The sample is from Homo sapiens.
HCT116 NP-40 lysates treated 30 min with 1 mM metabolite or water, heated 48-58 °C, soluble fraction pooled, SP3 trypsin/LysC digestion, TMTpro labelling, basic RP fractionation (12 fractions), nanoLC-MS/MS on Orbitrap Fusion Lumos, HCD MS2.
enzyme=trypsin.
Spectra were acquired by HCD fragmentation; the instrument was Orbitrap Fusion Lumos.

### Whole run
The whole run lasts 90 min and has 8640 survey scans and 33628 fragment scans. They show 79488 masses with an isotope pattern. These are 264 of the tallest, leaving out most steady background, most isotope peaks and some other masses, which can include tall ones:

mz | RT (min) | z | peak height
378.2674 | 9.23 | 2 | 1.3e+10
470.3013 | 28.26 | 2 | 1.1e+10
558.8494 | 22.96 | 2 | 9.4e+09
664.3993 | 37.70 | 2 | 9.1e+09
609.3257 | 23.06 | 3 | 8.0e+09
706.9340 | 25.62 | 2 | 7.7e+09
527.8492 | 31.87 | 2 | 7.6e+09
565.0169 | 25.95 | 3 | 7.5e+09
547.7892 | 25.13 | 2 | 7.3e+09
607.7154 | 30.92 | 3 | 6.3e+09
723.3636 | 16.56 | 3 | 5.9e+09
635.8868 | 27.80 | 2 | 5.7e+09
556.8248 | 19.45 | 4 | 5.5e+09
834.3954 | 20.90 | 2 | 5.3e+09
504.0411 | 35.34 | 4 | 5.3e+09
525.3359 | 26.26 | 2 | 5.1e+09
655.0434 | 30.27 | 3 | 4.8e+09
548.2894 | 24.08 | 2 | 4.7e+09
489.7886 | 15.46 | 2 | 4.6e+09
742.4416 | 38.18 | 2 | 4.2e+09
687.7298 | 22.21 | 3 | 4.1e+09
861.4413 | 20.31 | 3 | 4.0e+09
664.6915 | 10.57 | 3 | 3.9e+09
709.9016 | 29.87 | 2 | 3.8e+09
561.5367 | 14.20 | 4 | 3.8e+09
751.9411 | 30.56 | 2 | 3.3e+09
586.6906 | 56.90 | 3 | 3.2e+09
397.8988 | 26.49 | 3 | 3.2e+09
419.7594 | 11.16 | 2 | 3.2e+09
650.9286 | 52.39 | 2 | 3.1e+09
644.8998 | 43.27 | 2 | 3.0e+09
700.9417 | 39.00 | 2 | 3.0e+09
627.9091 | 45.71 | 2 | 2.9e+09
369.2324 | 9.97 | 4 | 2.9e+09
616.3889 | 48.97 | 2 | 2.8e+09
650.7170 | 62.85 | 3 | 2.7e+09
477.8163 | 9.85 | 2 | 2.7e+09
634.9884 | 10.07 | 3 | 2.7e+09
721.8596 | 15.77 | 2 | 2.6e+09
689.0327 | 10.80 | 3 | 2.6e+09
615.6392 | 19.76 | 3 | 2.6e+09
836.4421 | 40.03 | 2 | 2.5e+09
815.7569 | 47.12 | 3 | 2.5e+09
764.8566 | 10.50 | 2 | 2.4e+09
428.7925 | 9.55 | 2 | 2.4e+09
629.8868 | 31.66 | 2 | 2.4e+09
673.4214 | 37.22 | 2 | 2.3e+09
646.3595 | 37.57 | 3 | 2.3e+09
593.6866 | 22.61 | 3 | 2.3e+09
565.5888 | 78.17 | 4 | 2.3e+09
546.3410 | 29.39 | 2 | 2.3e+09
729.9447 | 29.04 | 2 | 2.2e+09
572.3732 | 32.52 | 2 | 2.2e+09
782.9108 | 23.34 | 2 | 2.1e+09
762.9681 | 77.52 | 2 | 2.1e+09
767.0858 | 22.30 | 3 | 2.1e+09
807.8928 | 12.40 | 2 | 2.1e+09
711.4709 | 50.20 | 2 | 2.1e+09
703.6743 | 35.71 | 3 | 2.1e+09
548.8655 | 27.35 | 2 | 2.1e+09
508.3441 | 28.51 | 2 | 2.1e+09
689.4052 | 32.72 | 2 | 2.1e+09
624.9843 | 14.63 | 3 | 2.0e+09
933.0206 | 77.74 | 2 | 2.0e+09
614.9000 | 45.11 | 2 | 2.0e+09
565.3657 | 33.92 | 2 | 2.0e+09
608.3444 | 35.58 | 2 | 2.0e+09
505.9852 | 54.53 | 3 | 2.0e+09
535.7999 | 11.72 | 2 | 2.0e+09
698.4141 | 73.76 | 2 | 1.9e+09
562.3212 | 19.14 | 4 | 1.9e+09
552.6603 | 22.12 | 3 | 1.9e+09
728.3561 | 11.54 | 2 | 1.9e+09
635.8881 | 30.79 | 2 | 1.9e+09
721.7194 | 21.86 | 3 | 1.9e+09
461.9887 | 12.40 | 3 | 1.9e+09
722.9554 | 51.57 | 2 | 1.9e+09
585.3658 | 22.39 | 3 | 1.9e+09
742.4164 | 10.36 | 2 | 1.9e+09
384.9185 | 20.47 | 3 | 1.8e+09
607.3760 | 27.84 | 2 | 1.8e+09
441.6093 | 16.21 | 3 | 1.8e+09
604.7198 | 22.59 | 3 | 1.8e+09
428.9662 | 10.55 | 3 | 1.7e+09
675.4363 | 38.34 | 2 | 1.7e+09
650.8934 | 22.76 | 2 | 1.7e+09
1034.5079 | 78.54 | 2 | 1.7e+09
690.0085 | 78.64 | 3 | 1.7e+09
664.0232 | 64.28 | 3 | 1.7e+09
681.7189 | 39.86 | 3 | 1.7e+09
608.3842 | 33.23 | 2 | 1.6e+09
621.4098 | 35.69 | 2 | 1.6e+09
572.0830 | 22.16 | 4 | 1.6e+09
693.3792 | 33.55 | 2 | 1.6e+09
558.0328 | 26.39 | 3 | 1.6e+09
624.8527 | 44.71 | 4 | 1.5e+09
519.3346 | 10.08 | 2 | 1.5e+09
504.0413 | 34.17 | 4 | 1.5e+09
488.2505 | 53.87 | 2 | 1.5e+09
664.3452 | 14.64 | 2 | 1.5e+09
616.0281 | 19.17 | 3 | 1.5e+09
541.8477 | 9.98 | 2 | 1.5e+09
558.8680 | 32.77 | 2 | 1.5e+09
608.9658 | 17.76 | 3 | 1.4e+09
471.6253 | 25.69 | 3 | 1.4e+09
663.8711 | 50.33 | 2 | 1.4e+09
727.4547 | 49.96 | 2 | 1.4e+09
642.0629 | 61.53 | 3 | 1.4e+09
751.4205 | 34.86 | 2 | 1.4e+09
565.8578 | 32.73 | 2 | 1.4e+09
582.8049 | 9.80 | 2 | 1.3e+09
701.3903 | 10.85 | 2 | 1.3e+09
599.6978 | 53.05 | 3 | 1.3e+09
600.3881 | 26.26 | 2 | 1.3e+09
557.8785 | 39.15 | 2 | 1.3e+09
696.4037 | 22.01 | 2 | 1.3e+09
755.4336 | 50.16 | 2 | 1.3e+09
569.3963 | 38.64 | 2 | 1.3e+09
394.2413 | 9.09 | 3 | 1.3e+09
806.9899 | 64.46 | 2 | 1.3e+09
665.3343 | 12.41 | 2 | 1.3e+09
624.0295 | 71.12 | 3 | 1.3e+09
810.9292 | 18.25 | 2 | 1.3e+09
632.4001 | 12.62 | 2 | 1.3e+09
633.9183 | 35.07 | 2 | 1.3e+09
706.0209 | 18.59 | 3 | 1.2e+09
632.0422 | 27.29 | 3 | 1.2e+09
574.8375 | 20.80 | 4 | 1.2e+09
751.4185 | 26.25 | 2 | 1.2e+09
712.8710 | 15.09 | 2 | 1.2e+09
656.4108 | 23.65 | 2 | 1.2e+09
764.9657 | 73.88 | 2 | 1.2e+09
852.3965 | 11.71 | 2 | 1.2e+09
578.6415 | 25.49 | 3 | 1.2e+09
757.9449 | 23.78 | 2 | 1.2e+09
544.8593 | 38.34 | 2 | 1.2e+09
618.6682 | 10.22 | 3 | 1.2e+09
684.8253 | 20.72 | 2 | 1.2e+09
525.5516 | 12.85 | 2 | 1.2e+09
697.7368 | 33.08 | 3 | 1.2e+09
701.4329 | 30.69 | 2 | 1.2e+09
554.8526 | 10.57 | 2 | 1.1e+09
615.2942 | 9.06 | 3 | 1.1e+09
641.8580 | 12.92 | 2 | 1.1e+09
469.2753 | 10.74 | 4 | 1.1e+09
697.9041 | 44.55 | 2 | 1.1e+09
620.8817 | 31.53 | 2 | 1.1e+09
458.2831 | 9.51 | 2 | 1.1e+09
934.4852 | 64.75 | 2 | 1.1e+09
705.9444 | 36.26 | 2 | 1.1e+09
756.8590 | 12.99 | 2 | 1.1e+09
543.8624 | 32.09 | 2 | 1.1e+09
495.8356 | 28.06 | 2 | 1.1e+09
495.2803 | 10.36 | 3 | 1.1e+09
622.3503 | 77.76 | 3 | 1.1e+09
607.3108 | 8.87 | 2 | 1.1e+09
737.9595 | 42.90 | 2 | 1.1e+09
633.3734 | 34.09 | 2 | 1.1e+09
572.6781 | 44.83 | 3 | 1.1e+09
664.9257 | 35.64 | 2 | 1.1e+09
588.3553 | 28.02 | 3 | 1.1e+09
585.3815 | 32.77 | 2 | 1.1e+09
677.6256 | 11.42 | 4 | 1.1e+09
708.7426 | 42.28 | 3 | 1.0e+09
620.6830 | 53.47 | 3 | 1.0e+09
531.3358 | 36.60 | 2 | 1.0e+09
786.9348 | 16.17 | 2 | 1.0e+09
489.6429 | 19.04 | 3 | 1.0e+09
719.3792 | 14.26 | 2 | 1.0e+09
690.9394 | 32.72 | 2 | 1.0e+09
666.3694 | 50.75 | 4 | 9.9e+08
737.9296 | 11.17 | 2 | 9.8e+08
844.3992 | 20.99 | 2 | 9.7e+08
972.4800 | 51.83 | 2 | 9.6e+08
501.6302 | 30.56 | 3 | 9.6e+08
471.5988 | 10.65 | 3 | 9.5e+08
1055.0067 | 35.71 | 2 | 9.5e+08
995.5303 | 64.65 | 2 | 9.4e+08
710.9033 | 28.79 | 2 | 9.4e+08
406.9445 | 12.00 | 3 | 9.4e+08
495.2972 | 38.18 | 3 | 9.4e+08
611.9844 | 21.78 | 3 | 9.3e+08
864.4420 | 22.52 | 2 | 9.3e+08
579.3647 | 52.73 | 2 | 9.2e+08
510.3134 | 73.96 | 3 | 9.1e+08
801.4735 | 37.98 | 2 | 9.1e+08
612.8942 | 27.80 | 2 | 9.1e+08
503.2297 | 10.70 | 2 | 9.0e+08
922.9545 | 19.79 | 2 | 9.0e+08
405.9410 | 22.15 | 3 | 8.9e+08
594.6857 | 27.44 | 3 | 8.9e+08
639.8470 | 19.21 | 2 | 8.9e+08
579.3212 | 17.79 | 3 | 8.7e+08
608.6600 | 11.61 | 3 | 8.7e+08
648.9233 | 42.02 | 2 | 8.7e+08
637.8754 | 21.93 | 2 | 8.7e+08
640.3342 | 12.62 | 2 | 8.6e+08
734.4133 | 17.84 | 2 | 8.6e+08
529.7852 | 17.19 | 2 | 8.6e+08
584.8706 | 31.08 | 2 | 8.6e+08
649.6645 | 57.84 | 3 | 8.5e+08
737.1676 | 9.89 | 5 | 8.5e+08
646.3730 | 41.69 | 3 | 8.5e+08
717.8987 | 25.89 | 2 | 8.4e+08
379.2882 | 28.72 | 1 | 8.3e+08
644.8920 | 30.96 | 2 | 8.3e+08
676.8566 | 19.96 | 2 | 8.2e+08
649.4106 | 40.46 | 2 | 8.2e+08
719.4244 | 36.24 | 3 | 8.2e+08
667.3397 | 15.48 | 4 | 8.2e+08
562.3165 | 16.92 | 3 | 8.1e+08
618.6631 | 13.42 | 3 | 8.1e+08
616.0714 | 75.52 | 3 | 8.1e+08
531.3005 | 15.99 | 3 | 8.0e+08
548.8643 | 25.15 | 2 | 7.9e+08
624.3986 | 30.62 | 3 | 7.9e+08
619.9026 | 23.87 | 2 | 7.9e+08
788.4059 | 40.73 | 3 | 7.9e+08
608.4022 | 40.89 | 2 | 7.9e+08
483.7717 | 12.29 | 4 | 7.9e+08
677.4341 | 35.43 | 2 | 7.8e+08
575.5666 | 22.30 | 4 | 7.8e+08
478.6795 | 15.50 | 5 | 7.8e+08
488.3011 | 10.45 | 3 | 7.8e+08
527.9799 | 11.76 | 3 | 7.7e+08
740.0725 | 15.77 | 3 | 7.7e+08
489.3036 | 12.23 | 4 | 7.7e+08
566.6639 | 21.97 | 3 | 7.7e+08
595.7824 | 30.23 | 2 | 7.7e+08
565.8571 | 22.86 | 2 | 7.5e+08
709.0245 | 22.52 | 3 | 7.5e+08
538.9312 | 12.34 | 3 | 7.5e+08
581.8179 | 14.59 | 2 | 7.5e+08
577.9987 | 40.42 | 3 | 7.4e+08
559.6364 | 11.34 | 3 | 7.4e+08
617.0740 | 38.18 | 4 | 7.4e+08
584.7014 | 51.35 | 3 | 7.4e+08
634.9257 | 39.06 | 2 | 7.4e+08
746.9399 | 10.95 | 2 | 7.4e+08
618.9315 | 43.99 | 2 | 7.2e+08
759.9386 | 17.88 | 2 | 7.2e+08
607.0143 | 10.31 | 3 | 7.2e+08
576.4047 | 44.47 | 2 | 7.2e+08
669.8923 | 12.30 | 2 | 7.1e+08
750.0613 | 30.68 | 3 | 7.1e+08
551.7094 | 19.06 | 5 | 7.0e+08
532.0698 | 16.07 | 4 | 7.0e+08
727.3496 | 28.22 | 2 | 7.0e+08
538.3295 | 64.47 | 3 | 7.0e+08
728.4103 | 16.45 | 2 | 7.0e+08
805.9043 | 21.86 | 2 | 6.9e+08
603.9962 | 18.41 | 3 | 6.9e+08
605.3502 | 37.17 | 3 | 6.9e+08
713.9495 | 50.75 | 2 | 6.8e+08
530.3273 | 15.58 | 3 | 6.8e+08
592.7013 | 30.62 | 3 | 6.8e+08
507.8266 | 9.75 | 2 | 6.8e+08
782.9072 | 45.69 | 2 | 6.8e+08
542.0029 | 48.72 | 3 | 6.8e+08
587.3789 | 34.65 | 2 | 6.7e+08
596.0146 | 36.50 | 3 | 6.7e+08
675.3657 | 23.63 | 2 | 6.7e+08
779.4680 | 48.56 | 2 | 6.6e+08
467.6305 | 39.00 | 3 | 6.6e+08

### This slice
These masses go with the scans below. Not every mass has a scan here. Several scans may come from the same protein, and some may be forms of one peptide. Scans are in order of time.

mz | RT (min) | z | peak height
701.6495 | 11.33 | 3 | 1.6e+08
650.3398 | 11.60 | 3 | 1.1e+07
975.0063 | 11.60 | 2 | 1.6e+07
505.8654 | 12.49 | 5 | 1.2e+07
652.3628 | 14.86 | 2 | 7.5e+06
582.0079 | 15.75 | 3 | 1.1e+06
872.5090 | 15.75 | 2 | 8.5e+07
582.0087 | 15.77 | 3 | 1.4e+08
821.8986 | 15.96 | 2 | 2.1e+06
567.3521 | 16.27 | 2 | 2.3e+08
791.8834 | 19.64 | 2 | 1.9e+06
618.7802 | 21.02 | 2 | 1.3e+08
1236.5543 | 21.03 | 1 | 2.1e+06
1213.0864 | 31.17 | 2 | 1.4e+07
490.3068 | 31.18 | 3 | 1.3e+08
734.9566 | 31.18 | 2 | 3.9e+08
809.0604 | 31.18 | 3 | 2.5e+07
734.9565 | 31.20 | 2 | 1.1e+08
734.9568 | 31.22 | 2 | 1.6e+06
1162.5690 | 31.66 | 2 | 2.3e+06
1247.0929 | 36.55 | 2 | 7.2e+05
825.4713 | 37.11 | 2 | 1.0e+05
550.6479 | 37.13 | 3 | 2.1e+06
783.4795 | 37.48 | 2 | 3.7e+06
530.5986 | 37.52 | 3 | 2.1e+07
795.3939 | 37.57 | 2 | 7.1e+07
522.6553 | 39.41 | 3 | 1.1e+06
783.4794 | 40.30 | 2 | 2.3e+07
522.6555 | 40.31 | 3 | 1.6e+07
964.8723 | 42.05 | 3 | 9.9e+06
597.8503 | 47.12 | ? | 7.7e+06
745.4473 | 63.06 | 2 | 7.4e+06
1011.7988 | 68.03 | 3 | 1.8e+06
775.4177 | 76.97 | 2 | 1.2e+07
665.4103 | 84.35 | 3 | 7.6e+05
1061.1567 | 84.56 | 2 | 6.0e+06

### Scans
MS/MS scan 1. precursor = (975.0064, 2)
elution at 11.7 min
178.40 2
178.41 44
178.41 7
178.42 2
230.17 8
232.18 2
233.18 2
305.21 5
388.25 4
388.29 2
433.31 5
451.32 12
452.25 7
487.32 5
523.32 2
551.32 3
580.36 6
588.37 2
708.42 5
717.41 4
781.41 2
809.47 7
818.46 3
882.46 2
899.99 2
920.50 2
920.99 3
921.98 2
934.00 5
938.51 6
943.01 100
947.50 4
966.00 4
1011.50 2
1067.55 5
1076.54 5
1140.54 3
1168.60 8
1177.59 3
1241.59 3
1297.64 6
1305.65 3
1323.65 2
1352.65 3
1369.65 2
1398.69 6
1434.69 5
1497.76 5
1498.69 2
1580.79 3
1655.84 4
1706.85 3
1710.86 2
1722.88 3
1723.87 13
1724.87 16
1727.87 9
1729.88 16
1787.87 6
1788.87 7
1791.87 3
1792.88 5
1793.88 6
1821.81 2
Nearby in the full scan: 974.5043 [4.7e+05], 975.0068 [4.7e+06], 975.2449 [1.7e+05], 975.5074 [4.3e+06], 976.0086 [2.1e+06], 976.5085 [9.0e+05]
Proposed sequence: [+304.2071]-M[+15.9949]VTETEETQEK[+304.2071] (prob. 99%)
From: Splicing regulator SDE2 (SDE2, Q6IQ49)
What each peak is: 305.21 intact tag, 433.31 y1-H2O, 451.32 y1, 452.25 b1, 487.32 b2-CH4SO, 523.32 a2, 551.32 b2, 580.36 y2, 588.37 b3-CH4SO, 708.42 y3, 717.41 b4-CH4SO, 781.41 b4, 809.47 y4, 818.46 b5-CH4SO, 882.46 b5, 920.50 y5-H2O, 938.51 y5, 943.01 precursor-CH4SO++, 947.50 b6-CH4SO, 966.00 precursor-H2O++, 1011.50 b6, 1067.55 y6, 1076.54 b7-CH4SO, 1140.54 b7, 1168.60 y7, 1177.59 b8-CH4SO, 1241.59 b8, 1297.64 y8, 1305.65 b9-CH4SO, 1369.65 b9, 1398.69 y9, 1434.69 b10-CH4SO, 1497.76 y10, 1498.69 b10

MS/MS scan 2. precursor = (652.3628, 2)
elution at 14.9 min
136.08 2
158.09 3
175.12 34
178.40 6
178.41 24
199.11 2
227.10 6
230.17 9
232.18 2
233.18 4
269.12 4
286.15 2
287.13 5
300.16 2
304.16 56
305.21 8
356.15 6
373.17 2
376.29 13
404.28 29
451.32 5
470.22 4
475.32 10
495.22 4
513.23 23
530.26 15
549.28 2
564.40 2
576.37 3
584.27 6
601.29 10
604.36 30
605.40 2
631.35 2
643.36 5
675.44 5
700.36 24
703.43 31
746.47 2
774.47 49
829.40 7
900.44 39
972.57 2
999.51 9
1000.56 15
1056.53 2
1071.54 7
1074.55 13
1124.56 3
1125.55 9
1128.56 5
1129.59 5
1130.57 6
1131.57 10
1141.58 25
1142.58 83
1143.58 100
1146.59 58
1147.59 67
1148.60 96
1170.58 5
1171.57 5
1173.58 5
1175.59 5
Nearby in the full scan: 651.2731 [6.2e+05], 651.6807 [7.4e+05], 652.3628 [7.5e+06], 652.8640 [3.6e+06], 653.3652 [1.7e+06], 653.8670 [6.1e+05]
Proposed sequence: [+304.2071]-VAEVAPEER (prob. 99%)
From: Splicing regulator SDE2 (SDE2, Q6IQ49)
What each peak is: 158.09 y1-NH3, 175.12 y1, 199.11 internal-PE-CO, 227.10 internal-PE, 286.15 y2-H2O, 287.13 y2-NH3, 300.16 internal-AEV, 304.16 y2, 305.21 intact tag, 356.15 internal-PEE, 376.29 a1, 404.28 b1, 475.32 b2, 513.23 y4-NH3, 530.26 y4, 576.37 a3, 584.27 y5-NH3, 601.29 y5, 604.36 b3, 643.36 precursor-H2O++, 675.44 a4, 700.36 y6, 703.43 b4, 746.47 a5, 774.47 b5, 829.40 y7, 900.44 y8, 972.57 a7, 1000.56 b7

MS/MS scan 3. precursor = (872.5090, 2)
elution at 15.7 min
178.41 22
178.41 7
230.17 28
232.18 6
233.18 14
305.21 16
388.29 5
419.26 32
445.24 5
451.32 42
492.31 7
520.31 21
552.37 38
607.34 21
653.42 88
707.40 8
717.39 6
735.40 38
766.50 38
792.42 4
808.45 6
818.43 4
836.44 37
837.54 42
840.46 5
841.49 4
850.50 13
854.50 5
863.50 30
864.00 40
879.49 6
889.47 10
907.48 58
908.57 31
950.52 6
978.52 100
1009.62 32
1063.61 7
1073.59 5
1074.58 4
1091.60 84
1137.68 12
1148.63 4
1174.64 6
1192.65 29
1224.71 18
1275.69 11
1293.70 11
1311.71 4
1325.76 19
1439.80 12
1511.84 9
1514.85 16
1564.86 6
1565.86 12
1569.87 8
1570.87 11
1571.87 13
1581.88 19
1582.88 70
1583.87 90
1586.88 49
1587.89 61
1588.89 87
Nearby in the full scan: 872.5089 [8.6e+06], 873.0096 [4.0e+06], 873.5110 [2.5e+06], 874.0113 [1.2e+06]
Proposed sequence: [+304.2071]-NTSQTAAITTK[+304.2071] (prob. 99%)
From: Serine/threonine-protein phosphatase 4 regulatory subunit 3A (PPP4R3A, Q6IN85)
What each peak is: 305.21 intact tag, 419.26 b1, 451.32 y1, 492.31 a2, 520.31 b2, 552.37 y2, 607.34 b3, 653.42 y3, 707.40 a4, 717.39 b4-H2O, 735.40 b4, 766.50 y4, 808.45 a5, 818.43 b5-H2O, 836.44 b5, 837.54 y5, 863.50 precursor-H2O++, 864.00 precursor-NH3++, 879.49 a6, 889.47 b6-H2O, 907.48 b6, 908.57 y6, 950.52 a7, 978.52 b7, 1009.62 y7, 1063.61 a8, 1073.59 b8-H2O, 1074.58 b8-NH3, 1091.60 b8, 1137.68 y8, 1174.64 b9-H2O, 1192.65 b9, 1224.71 y9, 1275.69 b10-H2O, 1293.70 b10, 1325.76 y10

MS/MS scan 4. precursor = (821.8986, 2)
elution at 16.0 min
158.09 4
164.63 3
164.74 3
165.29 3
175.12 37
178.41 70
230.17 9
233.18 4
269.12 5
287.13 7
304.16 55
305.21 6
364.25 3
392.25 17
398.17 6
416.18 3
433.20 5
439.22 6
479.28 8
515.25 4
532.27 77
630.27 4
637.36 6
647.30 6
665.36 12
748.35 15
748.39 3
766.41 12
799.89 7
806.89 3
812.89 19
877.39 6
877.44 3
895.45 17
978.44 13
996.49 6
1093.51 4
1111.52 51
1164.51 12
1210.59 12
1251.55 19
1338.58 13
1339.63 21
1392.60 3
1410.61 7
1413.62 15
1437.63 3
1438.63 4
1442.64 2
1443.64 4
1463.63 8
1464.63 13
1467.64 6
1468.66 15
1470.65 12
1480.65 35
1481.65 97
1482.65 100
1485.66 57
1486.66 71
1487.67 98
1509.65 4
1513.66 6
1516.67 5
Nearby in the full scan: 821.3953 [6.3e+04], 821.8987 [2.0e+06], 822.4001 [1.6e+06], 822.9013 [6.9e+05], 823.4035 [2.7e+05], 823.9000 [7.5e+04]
Proposed sequence: [+304.2071]-SSWTETDVEER (prob. 99%)
From: 2',5'-phosphodiesterase 12 (PDE12, Q6L8Q7)
What each peak is: 158.09 y1-NH3, 175.12 y1, 287.13 y2-NH3, 304.16 y2, 305.21 intact tag, 364.25 a1, 392.25 b1, 416.18 y3-NH3, 433.20 y3, 479.28 b2, 515.25 y4-NH3, 532.27 y4, 630.27 y5-NH3, 637.36 a3, 647.30 y5, 665.36 b3, 748.35 y6, 748.39 b4-H2O, 766.41 b4, 812.89 precursor-H2O++, 877.39 y7, 877.44 b5-H2O, 895.45 b5, 978.44 y8, 996.49 b6, 1093.51 b7-H2O, 1111.52 b7, 1164.51 y9, 1210.59 b8, 1251.55 y10, 1339.63 b9

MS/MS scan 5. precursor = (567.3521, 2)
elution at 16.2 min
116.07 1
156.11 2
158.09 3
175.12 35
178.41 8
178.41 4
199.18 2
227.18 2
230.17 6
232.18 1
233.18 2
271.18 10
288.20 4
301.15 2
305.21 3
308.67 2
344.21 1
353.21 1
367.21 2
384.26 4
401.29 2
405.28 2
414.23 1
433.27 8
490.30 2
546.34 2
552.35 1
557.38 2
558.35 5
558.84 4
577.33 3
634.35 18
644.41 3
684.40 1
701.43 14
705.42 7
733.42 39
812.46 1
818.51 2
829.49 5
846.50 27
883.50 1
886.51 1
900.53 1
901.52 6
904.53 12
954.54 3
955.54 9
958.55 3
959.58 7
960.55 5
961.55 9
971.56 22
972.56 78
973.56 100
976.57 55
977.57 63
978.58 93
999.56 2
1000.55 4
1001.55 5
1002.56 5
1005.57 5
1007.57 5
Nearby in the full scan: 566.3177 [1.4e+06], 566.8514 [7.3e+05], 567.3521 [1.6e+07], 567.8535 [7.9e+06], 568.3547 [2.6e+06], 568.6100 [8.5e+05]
Proposed sequence: [+304.2071]-QGSGVILR (prob. 99%)
From: Adapter molecule crk (CRK, P46108)
What each peak is: 158.09 y1-NH3, 175.12 y1, 271.18 y2-NH3, 288.20 y2, 301.15 internal-GSGV, 305.21 intact tag, 384.26 y3-NH3, 401.29 y3, 405.28 a1, 433.27 b1, 490.30 b2, 557.38 y5, 558.35 precursor-H2O++, 558.84 precursor-NH3++, 577.33 b3, 634.35 b4, 644.41 y6, 684.40 y7-NH3, 701.43 y7, 705.42 a5, 733.42 b5, 818.51 a6, 846.50 b6, 959.58 b7

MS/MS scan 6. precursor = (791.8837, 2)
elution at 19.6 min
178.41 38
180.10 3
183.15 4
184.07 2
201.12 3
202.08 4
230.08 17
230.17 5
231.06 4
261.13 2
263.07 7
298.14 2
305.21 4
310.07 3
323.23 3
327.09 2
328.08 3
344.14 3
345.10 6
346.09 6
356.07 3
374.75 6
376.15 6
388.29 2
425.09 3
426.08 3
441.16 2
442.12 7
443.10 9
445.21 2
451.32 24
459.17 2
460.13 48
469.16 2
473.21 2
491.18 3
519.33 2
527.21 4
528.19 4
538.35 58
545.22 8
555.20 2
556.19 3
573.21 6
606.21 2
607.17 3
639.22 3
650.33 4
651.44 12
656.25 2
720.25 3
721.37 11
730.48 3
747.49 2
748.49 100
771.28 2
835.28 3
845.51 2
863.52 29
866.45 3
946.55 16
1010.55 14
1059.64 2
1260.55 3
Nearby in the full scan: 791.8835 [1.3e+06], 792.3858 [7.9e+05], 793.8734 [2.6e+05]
Proposed sequence: NDDDIM[+15.9949]DPISK[+304.2071] (prob. 99%)
From: Serine/threonine-protein phosphatase 4 regulatory subunit 3A (PPP4R3A, Q6IN85)
What each peak is: 201.12 internal-IS, 202.08 a2, 230.08 b2, 231.06 internal-DD, 261.13 internal-IM[+15.9949], 263.07 internal-M[+15.9949]D, 305.21 intact tag, 327.09 b3-H2O, 328.08 b3-NH3, 344.14 internal-DDI, 345.10 b3, 346.09 internal-DDD, 376.15 internal-DIM[+15.9949], 442.12 b4-H2O, 443.10 b4-NH3, 451.32 y1, 459.17 internal-DDDI, 460.13 b4, 473.21 internal-IM[+15.9949]DP, 491.18 internal-DDIM[+15.9949], 538.35 y2, 545.22 a5, 555.20 b5-H2O, 556.19 b5-NH3, 573.21 b5, 651.44 y3, 656.25 b6-CH4SO, 720.25 b6, 730.48 y4-H2O, 748.49 y4, 771.28 b7-CH4SO, 835.28 b7, 845.51 y5-H2O, 863.52 y5, 946.55 y6-CH4SO, 1010.55 y6, 1059.64 y7-CH4SO

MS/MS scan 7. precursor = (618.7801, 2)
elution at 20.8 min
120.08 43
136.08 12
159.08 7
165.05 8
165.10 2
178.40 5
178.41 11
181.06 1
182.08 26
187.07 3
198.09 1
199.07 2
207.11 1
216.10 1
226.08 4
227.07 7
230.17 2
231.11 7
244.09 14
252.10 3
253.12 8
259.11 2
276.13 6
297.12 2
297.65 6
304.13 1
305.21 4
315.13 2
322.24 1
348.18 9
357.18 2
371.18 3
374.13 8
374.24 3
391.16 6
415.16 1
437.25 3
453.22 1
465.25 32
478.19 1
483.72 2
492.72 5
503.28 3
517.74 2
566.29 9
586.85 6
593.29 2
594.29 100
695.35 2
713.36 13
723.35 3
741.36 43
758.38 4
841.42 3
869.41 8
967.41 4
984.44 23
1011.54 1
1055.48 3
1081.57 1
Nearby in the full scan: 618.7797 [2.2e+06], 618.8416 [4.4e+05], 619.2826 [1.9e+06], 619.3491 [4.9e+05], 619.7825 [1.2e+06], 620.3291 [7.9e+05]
Proposed sequence: [+304.2071]-C[+57.0215]EFQDAY (prob. 99%)
From: 60 kDa heat shock protein, mitochondrial (HSPD1, P10809)
What each peak is: 120.08 immonium F, 136.08 immonium Y, 159.08 internal-DA-CO, 182.08 y1, 187.07 internal-DA, 216.10 internal-QD-CO, 244.09 internal-QD, 253.12 y2, 276.13 internal-FQ, 305.21 intact tag, 315.13 internal-QDA, 391.16 internal-FQD, 437.25 a1, 465.25 b1, 478.19 y4-H2O, 566.29 a2, 594.29 b2, 713.36 a3, 723.35 b3-H2O, 741.36 b3, 841.42 a4, 869.41 b4, 967.41 b5-NH3, 984.44 b5, 1055.48 b6

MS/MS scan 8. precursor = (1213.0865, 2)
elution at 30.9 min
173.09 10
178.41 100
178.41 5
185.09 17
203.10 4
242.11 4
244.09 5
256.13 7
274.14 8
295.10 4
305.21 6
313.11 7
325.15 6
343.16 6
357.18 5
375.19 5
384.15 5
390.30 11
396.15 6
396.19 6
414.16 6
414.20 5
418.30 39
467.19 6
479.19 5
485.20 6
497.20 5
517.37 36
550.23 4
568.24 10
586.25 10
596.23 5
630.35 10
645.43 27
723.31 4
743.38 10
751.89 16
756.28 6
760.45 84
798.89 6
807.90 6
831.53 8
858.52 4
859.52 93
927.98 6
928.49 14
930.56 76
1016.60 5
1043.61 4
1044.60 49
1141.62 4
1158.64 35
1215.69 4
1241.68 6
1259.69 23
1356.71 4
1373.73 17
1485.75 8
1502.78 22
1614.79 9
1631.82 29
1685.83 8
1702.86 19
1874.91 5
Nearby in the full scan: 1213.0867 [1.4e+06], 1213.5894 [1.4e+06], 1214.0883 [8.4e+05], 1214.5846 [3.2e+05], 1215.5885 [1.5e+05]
Proposed sequence: [+304.2071]-LVQDVANNTNEEAGDGTTTAT (prob. 99%)
From: 60 kDa heat shock protein, mitochondrial (HSPD1, P10809)
What each peak is: 173.09 y2-H2O, 185.09 internal-TT-H2O, 203.10 internal-TT, 244.09 internal-QD, 274.14 y3-H2O, 305.21 intact tag, 343.16 internal-VQD, 375.19 y4-H2O, 390.30 a1, 414.20 internal-QDVA, 418.30 b1, 517.37 b2, 645.43 b3, 723.31 y8, 760.45 b4, 831.53 a5, 859.52 b5, 930.56 b6, 1016.60 a7, 1044.60 b7, 1141.62 b8-NH3, 1158.64 b8, 1241.68 b9-H2O, 1259.69 b9, 1356.71 b10-NH3, 1373.73 b10, 1485.75 b11-NH3, 1502.78 b11, 1614.79 b12-NH3, 1631.82 b12, 1685.83 b13-NH3, 1702.86 b13, 1874.91 b15

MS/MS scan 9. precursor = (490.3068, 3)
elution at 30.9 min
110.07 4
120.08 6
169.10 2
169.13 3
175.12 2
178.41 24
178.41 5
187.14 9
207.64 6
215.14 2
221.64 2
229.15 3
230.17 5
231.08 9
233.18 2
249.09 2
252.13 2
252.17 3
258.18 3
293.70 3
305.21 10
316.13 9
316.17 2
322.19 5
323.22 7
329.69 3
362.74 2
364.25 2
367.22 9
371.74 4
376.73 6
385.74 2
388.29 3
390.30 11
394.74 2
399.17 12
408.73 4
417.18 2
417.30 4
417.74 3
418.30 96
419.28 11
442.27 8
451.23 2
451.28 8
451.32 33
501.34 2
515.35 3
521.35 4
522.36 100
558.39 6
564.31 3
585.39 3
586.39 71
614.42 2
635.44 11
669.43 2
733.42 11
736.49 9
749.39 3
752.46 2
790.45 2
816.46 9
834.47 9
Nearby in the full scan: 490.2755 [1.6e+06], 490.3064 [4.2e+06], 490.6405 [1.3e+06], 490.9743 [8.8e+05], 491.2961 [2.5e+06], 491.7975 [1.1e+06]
Proposed sequence: [+304.2071]-IPAM[+15.9949]TIAK[+304.2071] (prob. 99%)
From: 60 kDa heat shock protein, mitochondrial (HSPD1, P10809)
What each peak is: 169.10 internal-PA, 187.14 internal-TI-CO, 215.14 internal-TI, 231.08 internal-M[+15.9949]T-H2O, 249.09 internal-M[+15.9949]T, 305.21 intact tag, 316.13 internal-PAM[+15.9949], 390.30 a1, 417.18 internal-PAM[+15.9949]T, 418.30 b1, 451.32 y1, 515.35 b2, 522.36 y2, 558.39 a3, 586.39 b3, 635.44 y3, 669.43 b4-CH4SO, 733.42 b4, 736.49 y4, 816.46 b5-H2O, 834.47 b5

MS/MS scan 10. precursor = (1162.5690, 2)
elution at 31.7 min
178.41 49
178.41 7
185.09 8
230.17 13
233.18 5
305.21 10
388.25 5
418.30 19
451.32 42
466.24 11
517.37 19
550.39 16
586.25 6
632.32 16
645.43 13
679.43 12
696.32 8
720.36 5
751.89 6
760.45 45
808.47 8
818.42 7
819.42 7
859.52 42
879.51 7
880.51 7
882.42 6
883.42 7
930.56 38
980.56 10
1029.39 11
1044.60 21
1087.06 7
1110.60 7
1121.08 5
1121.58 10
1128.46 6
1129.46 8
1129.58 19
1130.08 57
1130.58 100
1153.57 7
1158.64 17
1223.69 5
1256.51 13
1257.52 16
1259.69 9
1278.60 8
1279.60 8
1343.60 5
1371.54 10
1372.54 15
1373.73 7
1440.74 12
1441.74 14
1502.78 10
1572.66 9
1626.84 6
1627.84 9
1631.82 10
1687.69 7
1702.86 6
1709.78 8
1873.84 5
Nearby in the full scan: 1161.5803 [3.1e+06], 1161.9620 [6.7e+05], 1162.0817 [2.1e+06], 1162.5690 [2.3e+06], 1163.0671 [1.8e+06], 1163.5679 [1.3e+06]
Relative to scan 8, this peptide measures about 101.03 Da lighter. Recurring here: that scan's b6, b7, b8, b9, b10, b11, b12 and b13.
Proposed sequence: [+304.2071]-LVQDVANNTNEEAGDGTTTA (prob. 90%)
From: 60 kDa heat shock protein, mitochondrial (HSPD1, P10809)
What each peak is: 305.21 intact tag, 418.30 b1, 517.37 b2, 645.43 b3, 760.45 b4, 859.52 b5, 930.56 b6, 1044.60 b7, 1158.64 b8, 1259.69 b9, 1373.73 b10, 1502.78 b11, 1631.82 b12, 1702.86 b13

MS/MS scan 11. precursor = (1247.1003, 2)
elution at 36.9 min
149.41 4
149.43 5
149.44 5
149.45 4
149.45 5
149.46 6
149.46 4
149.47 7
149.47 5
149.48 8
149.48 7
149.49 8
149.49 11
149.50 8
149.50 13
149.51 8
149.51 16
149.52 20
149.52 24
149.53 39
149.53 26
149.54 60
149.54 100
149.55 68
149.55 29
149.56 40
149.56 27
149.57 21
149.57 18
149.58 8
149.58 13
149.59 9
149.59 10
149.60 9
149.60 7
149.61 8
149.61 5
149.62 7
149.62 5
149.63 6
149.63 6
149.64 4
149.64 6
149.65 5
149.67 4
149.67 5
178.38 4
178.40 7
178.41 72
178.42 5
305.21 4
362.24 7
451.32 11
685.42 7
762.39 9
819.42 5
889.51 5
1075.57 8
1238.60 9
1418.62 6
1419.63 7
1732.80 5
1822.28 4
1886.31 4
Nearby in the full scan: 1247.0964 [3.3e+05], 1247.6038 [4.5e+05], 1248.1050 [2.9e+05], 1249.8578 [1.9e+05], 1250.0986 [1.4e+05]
Proposed sequence: [+304.2071]-GPSSEGPEEEDGEGFSFK[+304.2071] (prob. 90%)
From: Matrix-remodeling-associated protein 7 (MXRA7, P84157)
What each peak is: 305.21 intact tag, 362.24 b1, 451.32 y1, 685.42 y3, 762.39 b5, 819.42 b6, 889.51 y5, 1075.57 y7, 1238.60 precursor-NH3++, 1418.62 b11, 1419.63 b11 M+1

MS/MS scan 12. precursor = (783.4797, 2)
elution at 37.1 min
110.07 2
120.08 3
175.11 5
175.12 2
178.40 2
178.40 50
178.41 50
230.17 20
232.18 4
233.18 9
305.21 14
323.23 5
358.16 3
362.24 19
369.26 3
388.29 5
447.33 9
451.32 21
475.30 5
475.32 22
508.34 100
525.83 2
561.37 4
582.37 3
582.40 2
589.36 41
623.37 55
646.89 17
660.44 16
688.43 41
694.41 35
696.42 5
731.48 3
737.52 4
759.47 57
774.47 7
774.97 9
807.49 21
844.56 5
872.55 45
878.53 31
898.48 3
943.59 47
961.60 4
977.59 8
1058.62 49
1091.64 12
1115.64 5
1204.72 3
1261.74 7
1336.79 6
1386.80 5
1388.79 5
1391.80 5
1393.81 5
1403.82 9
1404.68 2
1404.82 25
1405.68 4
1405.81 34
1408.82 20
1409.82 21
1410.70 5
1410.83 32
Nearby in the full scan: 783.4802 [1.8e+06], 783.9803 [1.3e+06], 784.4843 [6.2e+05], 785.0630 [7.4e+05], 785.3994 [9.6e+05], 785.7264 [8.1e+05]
Proposed sequence: [+304.2071]-GLNVAEVQK[+304.2071] (prob. 99%)
From: Slit homolog 1 protein (SLIT1, O75093)
What each peak is: 305.21 intact tag, 362.24 b1, 447.33 a2, 451.32 y1, 475.32 b2, 561.37 a3, 589.36 b3, 660.44 y3-H2O, 688.43 b4, 731.48 a5, 759.47 b5, 774.47 precursor-H2O++, 774.97 precursor-NH3++, 807.49 y4, 878.53 y5, 977.59 y6, 1091.64 y7, 1115.64 b8, 1204.72 y8

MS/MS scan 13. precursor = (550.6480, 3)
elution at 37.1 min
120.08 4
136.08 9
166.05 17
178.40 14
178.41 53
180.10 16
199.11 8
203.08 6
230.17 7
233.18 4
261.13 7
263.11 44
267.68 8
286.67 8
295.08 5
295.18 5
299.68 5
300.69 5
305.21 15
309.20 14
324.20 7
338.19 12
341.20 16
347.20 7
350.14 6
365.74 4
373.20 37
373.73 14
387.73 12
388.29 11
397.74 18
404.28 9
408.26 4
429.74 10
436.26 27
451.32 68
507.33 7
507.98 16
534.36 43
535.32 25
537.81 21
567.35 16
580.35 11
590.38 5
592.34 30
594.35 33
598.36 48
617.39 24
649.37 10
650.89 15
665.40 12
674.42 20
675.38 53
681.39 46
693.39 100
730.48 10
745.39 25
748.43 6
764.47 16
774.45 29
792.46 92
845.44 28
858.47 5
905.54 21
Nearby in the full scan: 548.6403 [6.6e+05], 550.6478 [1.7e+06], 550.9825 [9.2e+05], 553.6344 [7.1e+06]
Proposed sequence: [+304.2071]-MVGTVIM[+15.9949]M[+15.9949]K[+304.2071] (prob. 99%)
From: Visinin-like protein 1 (VSNL1, P62760)
What each peak is: 261.13 internal-IM[+15.9949], 267.68 y2-CH4SO++, 295.08 internal-M[+15.9949]M[+15.9949], 299.68 y2++, 305.21 intact tag, 341.20 y3-CH4SO++, 373.20 y3++, 397.74 y4-CH4SO++, 408.26 a1, 429.74 y4++, 436.26 b1, 451.32 y1, 507.33 a2, 534.36 y2-CH4SO, 535.32 b2, 592.34 b3, 598.36 y2, 665.40 a4, 675.38 b4-H2O, 681.39 y3-CH4SO, 693.39 b4, 745.39 y3, 764.47 a5, 774.45 b5-H2O, 792.46 b5, 858.47 y4, 905.54 b6

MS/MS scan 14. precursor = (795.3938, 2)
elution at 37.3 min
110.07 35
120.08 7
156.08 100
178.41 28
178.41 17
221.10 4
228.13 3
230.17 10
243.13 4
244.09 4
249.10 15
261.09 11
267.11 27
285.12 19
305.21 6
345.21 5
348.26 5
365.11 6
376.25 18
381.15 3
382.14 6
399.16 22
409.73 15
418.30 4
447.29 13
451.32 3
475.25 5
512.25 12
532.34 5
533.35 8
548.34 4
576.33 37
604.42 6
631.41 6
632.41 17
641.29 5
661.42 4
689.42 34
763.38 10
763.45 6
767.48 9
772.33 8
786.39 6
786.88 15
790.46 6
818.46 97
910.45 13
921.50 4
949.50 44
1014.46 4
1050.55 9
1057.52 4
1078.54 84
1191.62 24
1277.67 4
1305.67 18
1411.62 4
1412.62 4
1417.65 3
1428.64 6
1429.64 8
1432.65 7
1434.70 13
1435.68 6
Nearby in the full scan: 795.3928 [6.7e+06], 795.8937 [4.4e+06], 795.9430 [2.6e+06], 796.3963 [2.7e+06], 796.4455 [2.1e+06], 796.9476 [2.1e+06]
Proposed sequence: [+304.2071]-AAELEMELNEH (prob. 99%)
From: Prefoldin subunit 2 (PFDN2, Q9UHV9)
What each peak is: 110.07 immonium H, 156.08 y1, 228.13 internal-LN, 243.13 internal-EL, 244.09 internal-NE, 261.09 internal-EM, 267.11 y2-H2O, 285.12 y2, 305.21 intact tag, 348.26 a1, 376.25 b1, 381.15 y3-H2O, 382.14 y3-NH3, 399.16 y3, 447.29 b2, 512.25 y4, 548.34 a3, 576.33 b3, 641.29 y5, 661.42 a4, 689.42 b4, 772.33 y6, 786.39 precursor-H2O++, 786.88 precursor-NH3++, 790.46 a5, 818.46 b5, 921.50 a6, 949.50 b6, 1014.46 y8, 1050.55 a7, 1078.54 b7, 1191.62 b8, 1277.67 a9, 1305.67 b9, 1434.70 b10

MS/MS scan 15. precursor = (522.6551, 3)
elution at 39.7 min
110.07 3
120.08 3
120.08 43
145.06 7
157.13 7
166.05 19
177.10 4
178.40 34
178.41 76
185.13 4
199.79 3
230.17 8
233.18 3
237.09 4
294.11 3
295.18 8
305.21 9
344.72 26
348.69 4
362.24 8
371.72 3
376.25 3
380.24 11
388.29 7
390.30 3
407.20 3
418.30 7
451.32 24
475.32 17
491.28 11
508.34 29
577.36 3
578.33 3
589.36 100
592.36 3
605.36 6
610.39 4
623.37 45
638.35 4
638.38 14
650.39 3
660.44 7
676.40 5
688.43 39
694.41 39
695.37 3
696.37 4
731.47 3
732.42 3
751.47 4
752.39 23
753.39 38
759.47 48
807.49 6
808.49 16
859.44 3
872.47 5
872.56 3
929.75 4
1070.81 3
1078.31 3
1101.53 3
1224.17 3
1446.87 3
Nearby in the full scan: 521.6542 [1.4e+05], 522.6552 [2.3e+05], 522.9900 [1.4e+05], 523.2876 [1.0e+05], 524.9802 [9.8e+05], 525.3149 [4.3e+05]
The same neutral mass as scan 12, in a different charge state, but 3 min later. Shared peaks include scan 12's b1, b2, b3, b4, b5, y1 and y4.
Proposed sequence: [+304.2071]-GLNVAEVQK[+304.2071] (prob. 99%)
From: Slit homolog 1 protein (SLIT1, O75093)
What each peak is: 305.21 intact tag, 362.24 b1, 451.32 y1, 475.32 b2, 589.36 b3, 660.44 y3-H2O, 688.43 b4, 731.47 a5, 759.47 b5, 807.49 y4

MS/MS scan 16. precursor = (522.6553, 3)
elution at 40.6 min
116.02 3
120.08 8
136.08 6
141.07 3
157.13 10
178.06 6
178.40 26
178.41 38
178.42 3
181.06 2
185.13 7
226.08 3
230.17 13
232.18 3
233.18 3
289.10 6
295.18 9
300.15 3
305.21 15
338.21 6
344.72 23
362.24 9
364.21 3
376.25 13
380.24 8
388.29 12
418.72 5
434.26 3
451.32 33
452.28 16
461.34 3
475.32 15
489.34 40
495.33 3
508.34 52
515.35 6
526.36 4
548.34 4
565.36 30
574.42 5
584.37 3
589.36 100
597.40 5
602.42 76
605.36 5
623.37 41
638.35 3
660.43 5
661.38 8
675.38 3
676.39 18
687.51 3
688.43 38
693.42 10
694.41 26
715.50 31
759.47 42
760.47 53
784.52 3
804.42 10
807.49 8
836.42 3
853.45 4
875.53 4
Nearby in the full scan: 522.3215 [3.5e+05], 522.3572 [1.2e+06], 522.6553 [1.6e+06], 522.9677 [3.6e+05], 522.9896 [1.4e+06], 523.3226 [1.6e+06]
The same precursor as scan 15. Recurring here: that scan's b1, b2, b3, b4, b5, y1 and y4.
Proposed sequence: [+304.2071]-GLNVAEVQK[+304.2071] (prob. 98%)
From: Slit homolog 1 protein (SLIT1, O75093)
What each peak is: 300.15 internal-VAE, 305.21 intact tag, 362.24 b1, 451.32 y1, 475.32 b2, 589.36 b3, 660.43 y3-H2O, 688.43 b4, 759.47 b5, 807.49 y4

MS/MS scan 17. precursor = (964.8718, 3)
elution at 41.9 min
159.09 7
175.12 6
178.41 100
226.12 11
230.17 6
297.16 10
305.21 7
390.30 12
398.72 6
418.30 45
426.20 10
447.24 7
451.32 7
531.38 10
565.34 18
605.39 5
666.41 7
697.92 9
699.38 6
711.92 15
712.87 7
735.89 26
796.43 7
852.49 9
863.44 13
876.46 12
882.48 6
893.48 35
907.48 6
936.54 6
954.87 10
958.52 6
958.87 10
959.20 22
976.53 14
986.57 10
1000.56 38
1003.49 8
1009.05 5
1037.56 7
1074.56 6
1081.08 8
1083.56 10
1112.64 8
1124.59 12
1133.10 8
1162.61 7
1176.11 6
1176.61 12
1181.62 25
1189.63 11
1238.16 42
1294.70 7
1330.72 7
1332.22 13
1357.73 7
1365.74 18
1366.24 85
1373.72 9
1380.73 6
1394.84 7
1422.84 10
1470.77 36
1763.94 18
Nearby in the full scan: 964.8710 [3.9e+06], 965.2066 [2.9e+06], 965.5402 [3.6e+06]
Proposed sequence: [+304.2071]-IINSSGPRPPVPPSPAQPPPGVSPSR (prob. 99%)
From: Adapter molecule crk (CRK, P46108)
What each peak is: 175.12 y1, 226.12 internal-QP, 297.16 internal-PAQ, 305.21 intact tag, 390.30 a1, 398.72 y8++, 418.30 b1, 447.24 y9++, 531.38 b2, 565.34 b8++, 699.38 y7, 711.92 b11++, 735.89 y15++, 796.43 y8, 852.49 b14++, 876.46 y9-NH3, 882.48 y18++, 893.48 y9, 936.54 b16++, 958.87 precursor-H2O+++, 959.20 precursor-NH3+++, 1000.56 b17++, 1009.05 y20++, 1037.56 y21++, 1074.56 y11-H2O, 1081.08 y22++, 1112.64 b8-NH3, 1124.59 y23++, 1181.62 y24++, 1189.63 y12, 1238.16 y25++, 1373.72 y14, 1394.84 a11, 1422.84 b11, 1470.77 y15, 1763.94 y18

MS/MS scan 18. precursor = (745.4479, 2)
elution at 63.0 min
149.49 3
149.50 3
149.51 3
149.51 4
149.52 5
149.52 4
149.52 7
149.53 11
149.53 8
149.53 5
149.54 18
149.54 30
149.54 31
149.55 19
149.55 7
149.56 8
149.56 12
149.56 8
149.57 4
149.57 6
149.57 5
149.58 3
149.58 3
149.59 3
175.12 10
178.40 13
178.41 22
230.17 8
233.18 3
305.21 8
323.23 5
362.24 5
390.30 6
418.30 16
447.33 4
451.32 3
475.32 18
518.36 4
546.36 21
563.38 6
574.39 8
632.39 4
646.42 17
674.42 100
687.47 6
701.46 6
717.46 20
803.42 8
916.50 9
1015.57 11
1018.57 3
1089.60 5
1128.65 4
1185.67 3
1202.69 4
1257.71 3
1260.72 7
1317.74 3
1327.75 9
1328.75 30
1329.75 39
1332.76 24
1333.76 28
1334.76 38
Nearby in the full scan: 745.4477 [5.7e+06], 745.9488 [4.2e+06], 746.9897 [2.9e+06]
Proposed sequence: [+304.2071]-GIVLGGGC[+57.0215]ALLR (prob. 90%)
From: 60 kDa heat shock protein, mitochondrial (HSPD1, P10809)
What each peak is: 175.12 y1, 305.21 intact tag, 362.24 b1, 447.33 a2, 475.32 b2, 574.39 b3, 687.47 b4, 803.42 y8, 916.50 y9, 1015.57 y10, 1018.57 b8, 1089.60 b9, 1128.65 y11, 1202.69 b10

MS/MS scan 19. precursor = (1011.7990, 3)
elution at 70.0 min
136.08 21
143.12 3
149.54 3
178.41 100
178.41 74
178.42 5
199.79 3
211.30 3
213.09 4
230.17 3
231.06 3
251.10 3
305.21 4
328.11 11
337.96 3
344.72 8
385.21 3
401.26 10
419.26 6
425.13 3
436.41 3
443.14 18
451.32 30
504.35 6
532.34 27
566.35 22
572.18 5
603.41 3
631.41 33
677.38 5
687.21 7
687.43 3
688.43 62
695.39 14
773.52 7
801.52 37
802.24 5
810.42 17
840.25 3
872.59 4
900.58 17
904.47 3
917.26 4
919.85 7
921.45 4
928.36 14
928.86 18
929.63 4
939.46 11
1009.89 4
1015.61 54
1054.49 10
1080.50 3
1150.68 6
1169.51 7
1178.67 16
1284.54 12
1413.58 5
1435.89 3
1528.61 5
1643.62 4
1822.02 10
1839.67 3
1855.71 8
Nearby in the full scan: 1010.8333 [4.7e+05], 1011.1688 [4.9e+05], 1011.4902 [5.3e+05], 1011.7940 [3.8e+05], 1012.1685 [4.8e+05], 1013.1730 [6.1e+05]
Proposed sequence: [+304.2071]-GGLVGLVDYPDDDEDDDEDEDK[+304.2071] (prob. 99%)
From: Serine/threonine-protein phosphatase 4 regulatory subunit 3A (PPP4R3A, Q6IN85)
What each peak is: 136.08 immonium Y, 213.09 internal-PD, 231.06 internal-DD, 305.21 intact tag, 328.11 internal-PDD, 385.21 internal-GLVD, 419.26 b2, 443.14 internal-PDDD, 451.32 y1, 504.35 a3, 532.34 b3, 566.35 y2, 572.18 internal-PDDDE, 603.41 a4, 631.41 b4, 677.38 y3-H2O, 687.21 internal-PDDDED, 688.43 b5, 695.39 y3, 773.52 a6, 801.52 b6, 810.42 y4, 872.59 a7, 900.58 b7, 919.85 y13-NH3++, 921.45 y5-H2O, 928.36 y13++, 928.86 y13++ M+1, 939.46 y5, 1009.89 y14++, 1015.61 b8, 1054.49 y6, 1150.68 a9, 1169.51 y7, 1178.67 b9, 1284.54 y8, 1413.58 y9, 1528.61 y10, 1643.62 y11, 1855.71 y13

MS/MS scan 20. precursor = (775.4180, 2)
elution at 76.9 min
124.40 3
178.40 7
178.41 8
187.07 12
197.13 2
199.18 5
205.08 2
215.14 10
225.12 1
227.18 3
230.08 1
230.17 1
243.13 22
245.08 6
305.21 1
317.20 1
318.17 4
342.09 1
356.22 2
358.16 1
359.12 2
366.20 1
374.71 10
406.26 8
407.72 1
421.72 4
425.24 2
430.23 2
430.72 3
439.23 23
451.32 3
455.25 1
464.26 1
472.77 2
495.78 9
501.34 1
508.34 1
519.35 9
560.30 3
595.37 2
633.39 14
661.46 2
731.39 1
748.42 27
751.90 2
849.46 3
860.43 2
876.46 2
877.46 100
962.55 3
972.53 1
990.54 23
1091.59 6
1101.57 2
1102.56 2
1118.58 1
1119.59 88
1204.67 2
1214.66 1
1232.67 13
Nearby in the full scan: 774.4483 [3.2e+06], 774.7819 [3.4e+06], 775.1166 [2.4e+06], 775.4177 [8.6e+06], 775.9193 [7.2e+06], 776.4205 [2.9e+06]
Proposed sequence: [+304.2071]-TLNDELEIIEG (prob. 99%)
From: 60 kDa heat shock protein, mitochondrial (HSPD1, P10809)
What each peak is: 187.07 y2-H2O, 199.18 internal-II-CO, 205.08 y2, 215.14 internal-EL-CO, 225.12 internal-EL-H2O, 227.18 internal-II, 230.08 internal-ND, 243.13 internal-EL, 245.08 internal-DE, 305.21 intact tag, 318.17 y3, 356.22 internal-LEI, 358.16 internal-DEL, 359.12 internal-NDE, 406.26 b1, 501.34 b2-H2O, 519.35 b2, 560.30 y5, 633.39 b3, 731.39 b4-NH3, 748.42 b4, 849.46 a5, 860.43 b5-NH3, 877.46 b5, 962.55 a6, 972.53 b6-H2O, 990.54 b6, 1091.59 a7, 1101.57 b7-H2O, 1102.56 b7-NH3, 1119.59 b7, 1204.67 a8, 1214.66 b8-H2O, 1232.67 b8

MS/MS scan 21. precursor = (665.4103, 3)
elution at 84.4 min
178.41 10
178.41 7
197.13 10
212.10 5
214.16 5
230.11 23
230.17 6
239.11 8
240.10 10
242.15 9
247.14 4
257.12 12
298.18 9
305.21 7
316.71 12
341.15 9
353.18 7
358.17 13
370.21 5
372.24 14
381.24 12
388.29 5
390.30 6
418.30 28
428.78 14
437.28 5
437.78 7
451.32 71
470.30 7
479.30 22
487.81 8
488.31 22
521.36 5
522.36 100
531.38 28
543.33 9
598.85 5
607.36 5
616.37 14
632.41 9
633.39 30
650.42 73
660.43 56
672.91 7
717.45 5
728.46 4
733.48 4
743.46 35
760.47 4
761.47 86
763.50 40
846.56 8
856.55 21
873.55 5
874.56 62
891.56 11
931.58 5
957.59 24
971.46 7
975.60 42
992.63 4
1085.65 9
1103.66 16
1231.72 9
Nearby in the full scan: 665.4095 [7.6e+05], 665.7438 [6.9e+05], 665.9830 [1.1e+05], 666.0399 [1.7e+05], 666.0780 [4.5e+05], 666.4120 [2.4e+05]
Proposed sequence: [+304.2071]-IIETLTQQLQAK[+304.2071] (prob. 99%)
From: Prefoldin subunit 2 (PFDN2, Q9UHV9)
What each peak is: 212.10 internal-TQ-H2O, 214.16 internal-QL-CO, 230.11 internal-TQ, 242.15 internal-QL, 257.12 internal-QQ, 305.21 intact tag, 358.17 internal-TQQ, 370.21 internal-QQL, 390.30 a1, 418.30 b1, 451.32 y1, 522.36 y2, 531.38 b2, 632.41 y3-H2O, 633.39 y3-NH3, 650.42 y3, 660.43 b3, 733.48 a4, 743.46 b4-H2O, 761.47 b4, 763.50 y4, 846.56 a5, 856.55 b5-H2O, 874.56 b5, 891.56 y5, 957.59 b6-H2O, 975.60 b6, 1085.65 b7-H2O, 1103.66 b7, 1231.72 b8

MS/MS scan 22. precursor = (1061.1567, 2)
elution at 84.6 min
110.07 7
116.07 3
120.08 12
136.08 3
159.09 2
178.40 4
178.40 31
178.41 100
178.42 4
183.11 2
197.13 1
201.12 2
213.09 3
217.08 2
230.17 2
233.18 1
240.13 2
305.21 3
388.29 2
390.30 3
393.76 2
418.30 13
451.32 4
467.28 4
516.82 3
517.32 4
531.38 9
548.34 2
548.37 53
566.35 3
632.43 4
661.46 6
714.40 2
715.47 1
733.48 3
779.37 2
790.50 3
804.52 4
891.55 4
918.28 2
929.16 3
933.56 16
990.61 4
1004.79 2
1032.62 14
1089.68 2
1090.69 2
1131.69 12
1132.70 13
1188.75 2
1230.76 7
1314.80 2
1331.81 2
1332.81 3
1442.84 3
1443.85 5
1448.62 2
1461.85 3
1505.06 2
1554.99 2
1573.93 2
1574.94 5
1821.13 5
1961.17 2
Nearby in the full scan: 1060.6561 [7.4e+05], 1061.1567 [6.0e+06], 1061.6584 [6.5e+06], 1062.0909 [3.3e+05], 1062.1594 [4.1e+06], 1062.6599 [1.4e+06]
Proposed sequence: [+304.2071]-LLTTAEVVVTEIPK[+304.2071] (prob. 99%)
From: 60 kDa heat shock protein, mitochondrial (HSPD1, P10809)
What each peak is: 183.11 internal-VT-H2O, 201.12 internal-VT, 305.21 intact tag, 390.30 a1, 418.30 b1, 451.32 y1, 531.38 b2, 548.37 y2, 632.43 b3, 661.46 y3, 715.47 b4-H2O, 733.48 b4, 790.50 y4, 804.52 b5, 891.55 y5, 933.56 b6, 990.61 y6, 1032.62 b7, 1089.68 y7, 1090.69 y7 M+1, 1131.69 b8, 1132.70 b8 M+1, 1188.75 y8, 1230.76 b9, 1331.81 b10, 1332.81 b10 M+1, 1442.84 b11-H2O, 1443.85 b11-H2O M+1, 1573.93 b12

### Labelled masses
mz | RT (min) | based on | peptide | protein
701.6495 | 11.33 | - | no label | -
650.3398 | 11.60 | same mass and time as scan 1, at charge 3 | [+304.2071]-M[+15.9949]VTETEETQEK[+304.2071] | SDE2
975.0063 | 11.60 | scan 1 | [+304.2071]-M[+15.9949]VTETEETQEK[+304.2071] | SDE2
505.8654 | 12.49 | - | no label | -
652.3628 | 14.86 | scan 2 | [+304.2071]-VAEVAPEER | SDE2
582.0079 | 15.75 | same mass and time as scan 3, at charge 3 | [+304.2071]-NTSQTAAITTK[+304.2071] | PPP4R3A
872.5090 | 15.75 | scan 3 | [+304.2071]-NTSQTAAITTK[+304.2071] | PPP4R3A
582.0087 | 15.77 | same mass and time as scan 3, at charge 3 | [+304.2071]-NTSQTAAITTK[+304.2071] | PPP4R3A
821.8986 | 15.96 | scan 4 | [+304.2071]-SSWTETDVEER | PDE12
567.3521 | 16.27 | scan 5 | [+304.2071]-QGSGVILR | CRK
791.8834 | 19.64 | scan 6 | NDDDIM[+15.9949]DPISK[+304.2071] | PPP4R3A
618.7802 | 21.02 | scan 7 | [+304.2071]-C[+57.0215]EFQDAY | HSPD1
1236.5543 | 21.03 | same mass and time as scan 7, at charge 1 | [+304.2071]-C[+57.0215]EFQDAY | HSPD1
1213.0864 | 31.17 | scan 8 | [+304.2071]-LVQDVANNTNEEAGDGTTTAT | HSPD1
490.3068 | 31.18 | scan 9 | [+304.2071]-IPAM[+15.9949]TIAK[+304.2071] | HSPD1
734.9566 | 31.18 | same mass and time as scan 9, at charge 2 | [+304.2071]-IPAM[+15.9949]TIAK[+304.2071] | HSPD1
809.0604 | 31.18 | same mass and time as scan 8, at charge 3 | [+304.2071]-LVQDVANNTNEEAGDGTTTAT | HSPD1
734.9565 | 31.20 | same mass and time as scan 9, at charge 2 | [+304.2071]-IPAM[+15.9949]TIAK[+304.2071] | HSPD1
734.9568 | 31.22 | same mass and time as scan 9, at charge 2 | [+304.2071]-IPAM[+15.9949]TIAK[+304.2071] | HSPD1
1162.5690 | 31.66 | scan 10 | [+304.2071]-LVQDVANNTNEEAGDGTTTA | HSPD1
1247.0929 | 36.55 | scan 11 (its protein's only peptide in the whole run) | [+304.2071]-GPSSEGPEEEDGEGFSFK[+304.2071] | MXRA7 (rests on one peptide)
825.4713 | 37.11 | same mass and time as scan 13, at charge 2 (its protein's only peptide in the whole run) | [+304.2071]-MVGTVIM[+15.9949]M[+15.9949]K[+304.2071] | VSNL1 (rests on one peptide)
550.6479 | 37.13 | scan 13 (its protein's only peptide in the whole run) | [+304.2071]-MVGTVIM[+15.9949]M[+15.9949]K[+304.2071] | VSNL1 (rests on one peptide)
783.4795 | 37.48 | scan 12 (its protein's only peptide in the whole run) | [+304.2071]-GLNVAEVQK[+304.2071] | SLIT1 (rests on one peptide)
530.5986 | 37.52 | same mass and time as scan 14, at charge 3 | [+304.2071]-AAELEMELNEH | PFDN2
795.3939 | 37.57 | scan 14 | [+304.2071]-AAELEMELNEH | PFDN2
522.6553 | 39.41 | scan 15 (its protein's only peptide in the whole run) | [+304.2071]-GLNVAEVQK[+304.2071] | SLIT1 (rests on one peptide)
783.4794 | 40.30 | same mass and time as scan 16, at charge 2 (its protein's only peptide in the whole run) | [+304.2071]-GLNVAEVQK[+304.2071] | SLIT1 (rests on one peptide)
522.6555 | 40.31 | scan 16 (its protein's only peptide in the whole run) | [+304.2071]-GLNVAEVQK[+304.2071] | SLIT1 (rests on one peptide)
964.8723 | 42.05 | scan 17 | [+304.2071]-IINSSGPRPPVPPSPAQPPPGVSPSR | CRK
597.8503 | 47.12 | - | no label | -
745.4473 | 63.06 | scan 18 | [+304.2071]-GIVLGGGC[+57.0215]ALLR | HSPD1
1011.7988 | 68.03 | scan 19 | [+304.2071]-GGLVGLVDYPDDDEDDDEDEDK[+304.2071] | PPP4R3A
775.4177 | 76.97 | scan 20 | [+304.2071]-TLNDELEIIEG | HSPD1
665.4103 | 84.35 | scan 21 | [+304.2071]-IIETLTQQLQAK[+304.2071] | PFDN2
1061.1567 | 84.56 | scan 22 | [+304.2071]-LLTTAEVVVTEIPK[+304.2071] | HSPD1

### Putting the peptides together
- Scans 1 and 2: 2 peptides of Splicing regulator SDE2 (SDE2, Q6IQ49). These scans cover residues 312-322 and 354-362 of its 451 residues.
- Scans 3, 6 and 19: 3 peptides of Serine/threonine-protein phosphatase 4 regulatory subunit 3A (PPP4R3A, Q6IN85). These scans cover residues 705-715 and 787-819 of its 833 residues.
- Scans 5 and 17: 2 peptides of Adapter molecule crk (CRK, P46108). These scans cover residues 61-86 and 123-130 of its 304 residues.
- Scans 7, 8, 9, 10, 18, 20 and 22: 7 peptides of 60 kDa heat shock protein, mitochondrial (HSPD1, P10809). These scans cover residues 97-117, 206-216, 237-243, 435-446, 474-481 and 538-551 of its 573 residues.
- Scans 14 and 21: 2 peptides of Prefoldin subunit 2 (PFDN2, Q9UHV9). These scans cover residues 44-54 and 100-111 of its 154 residues.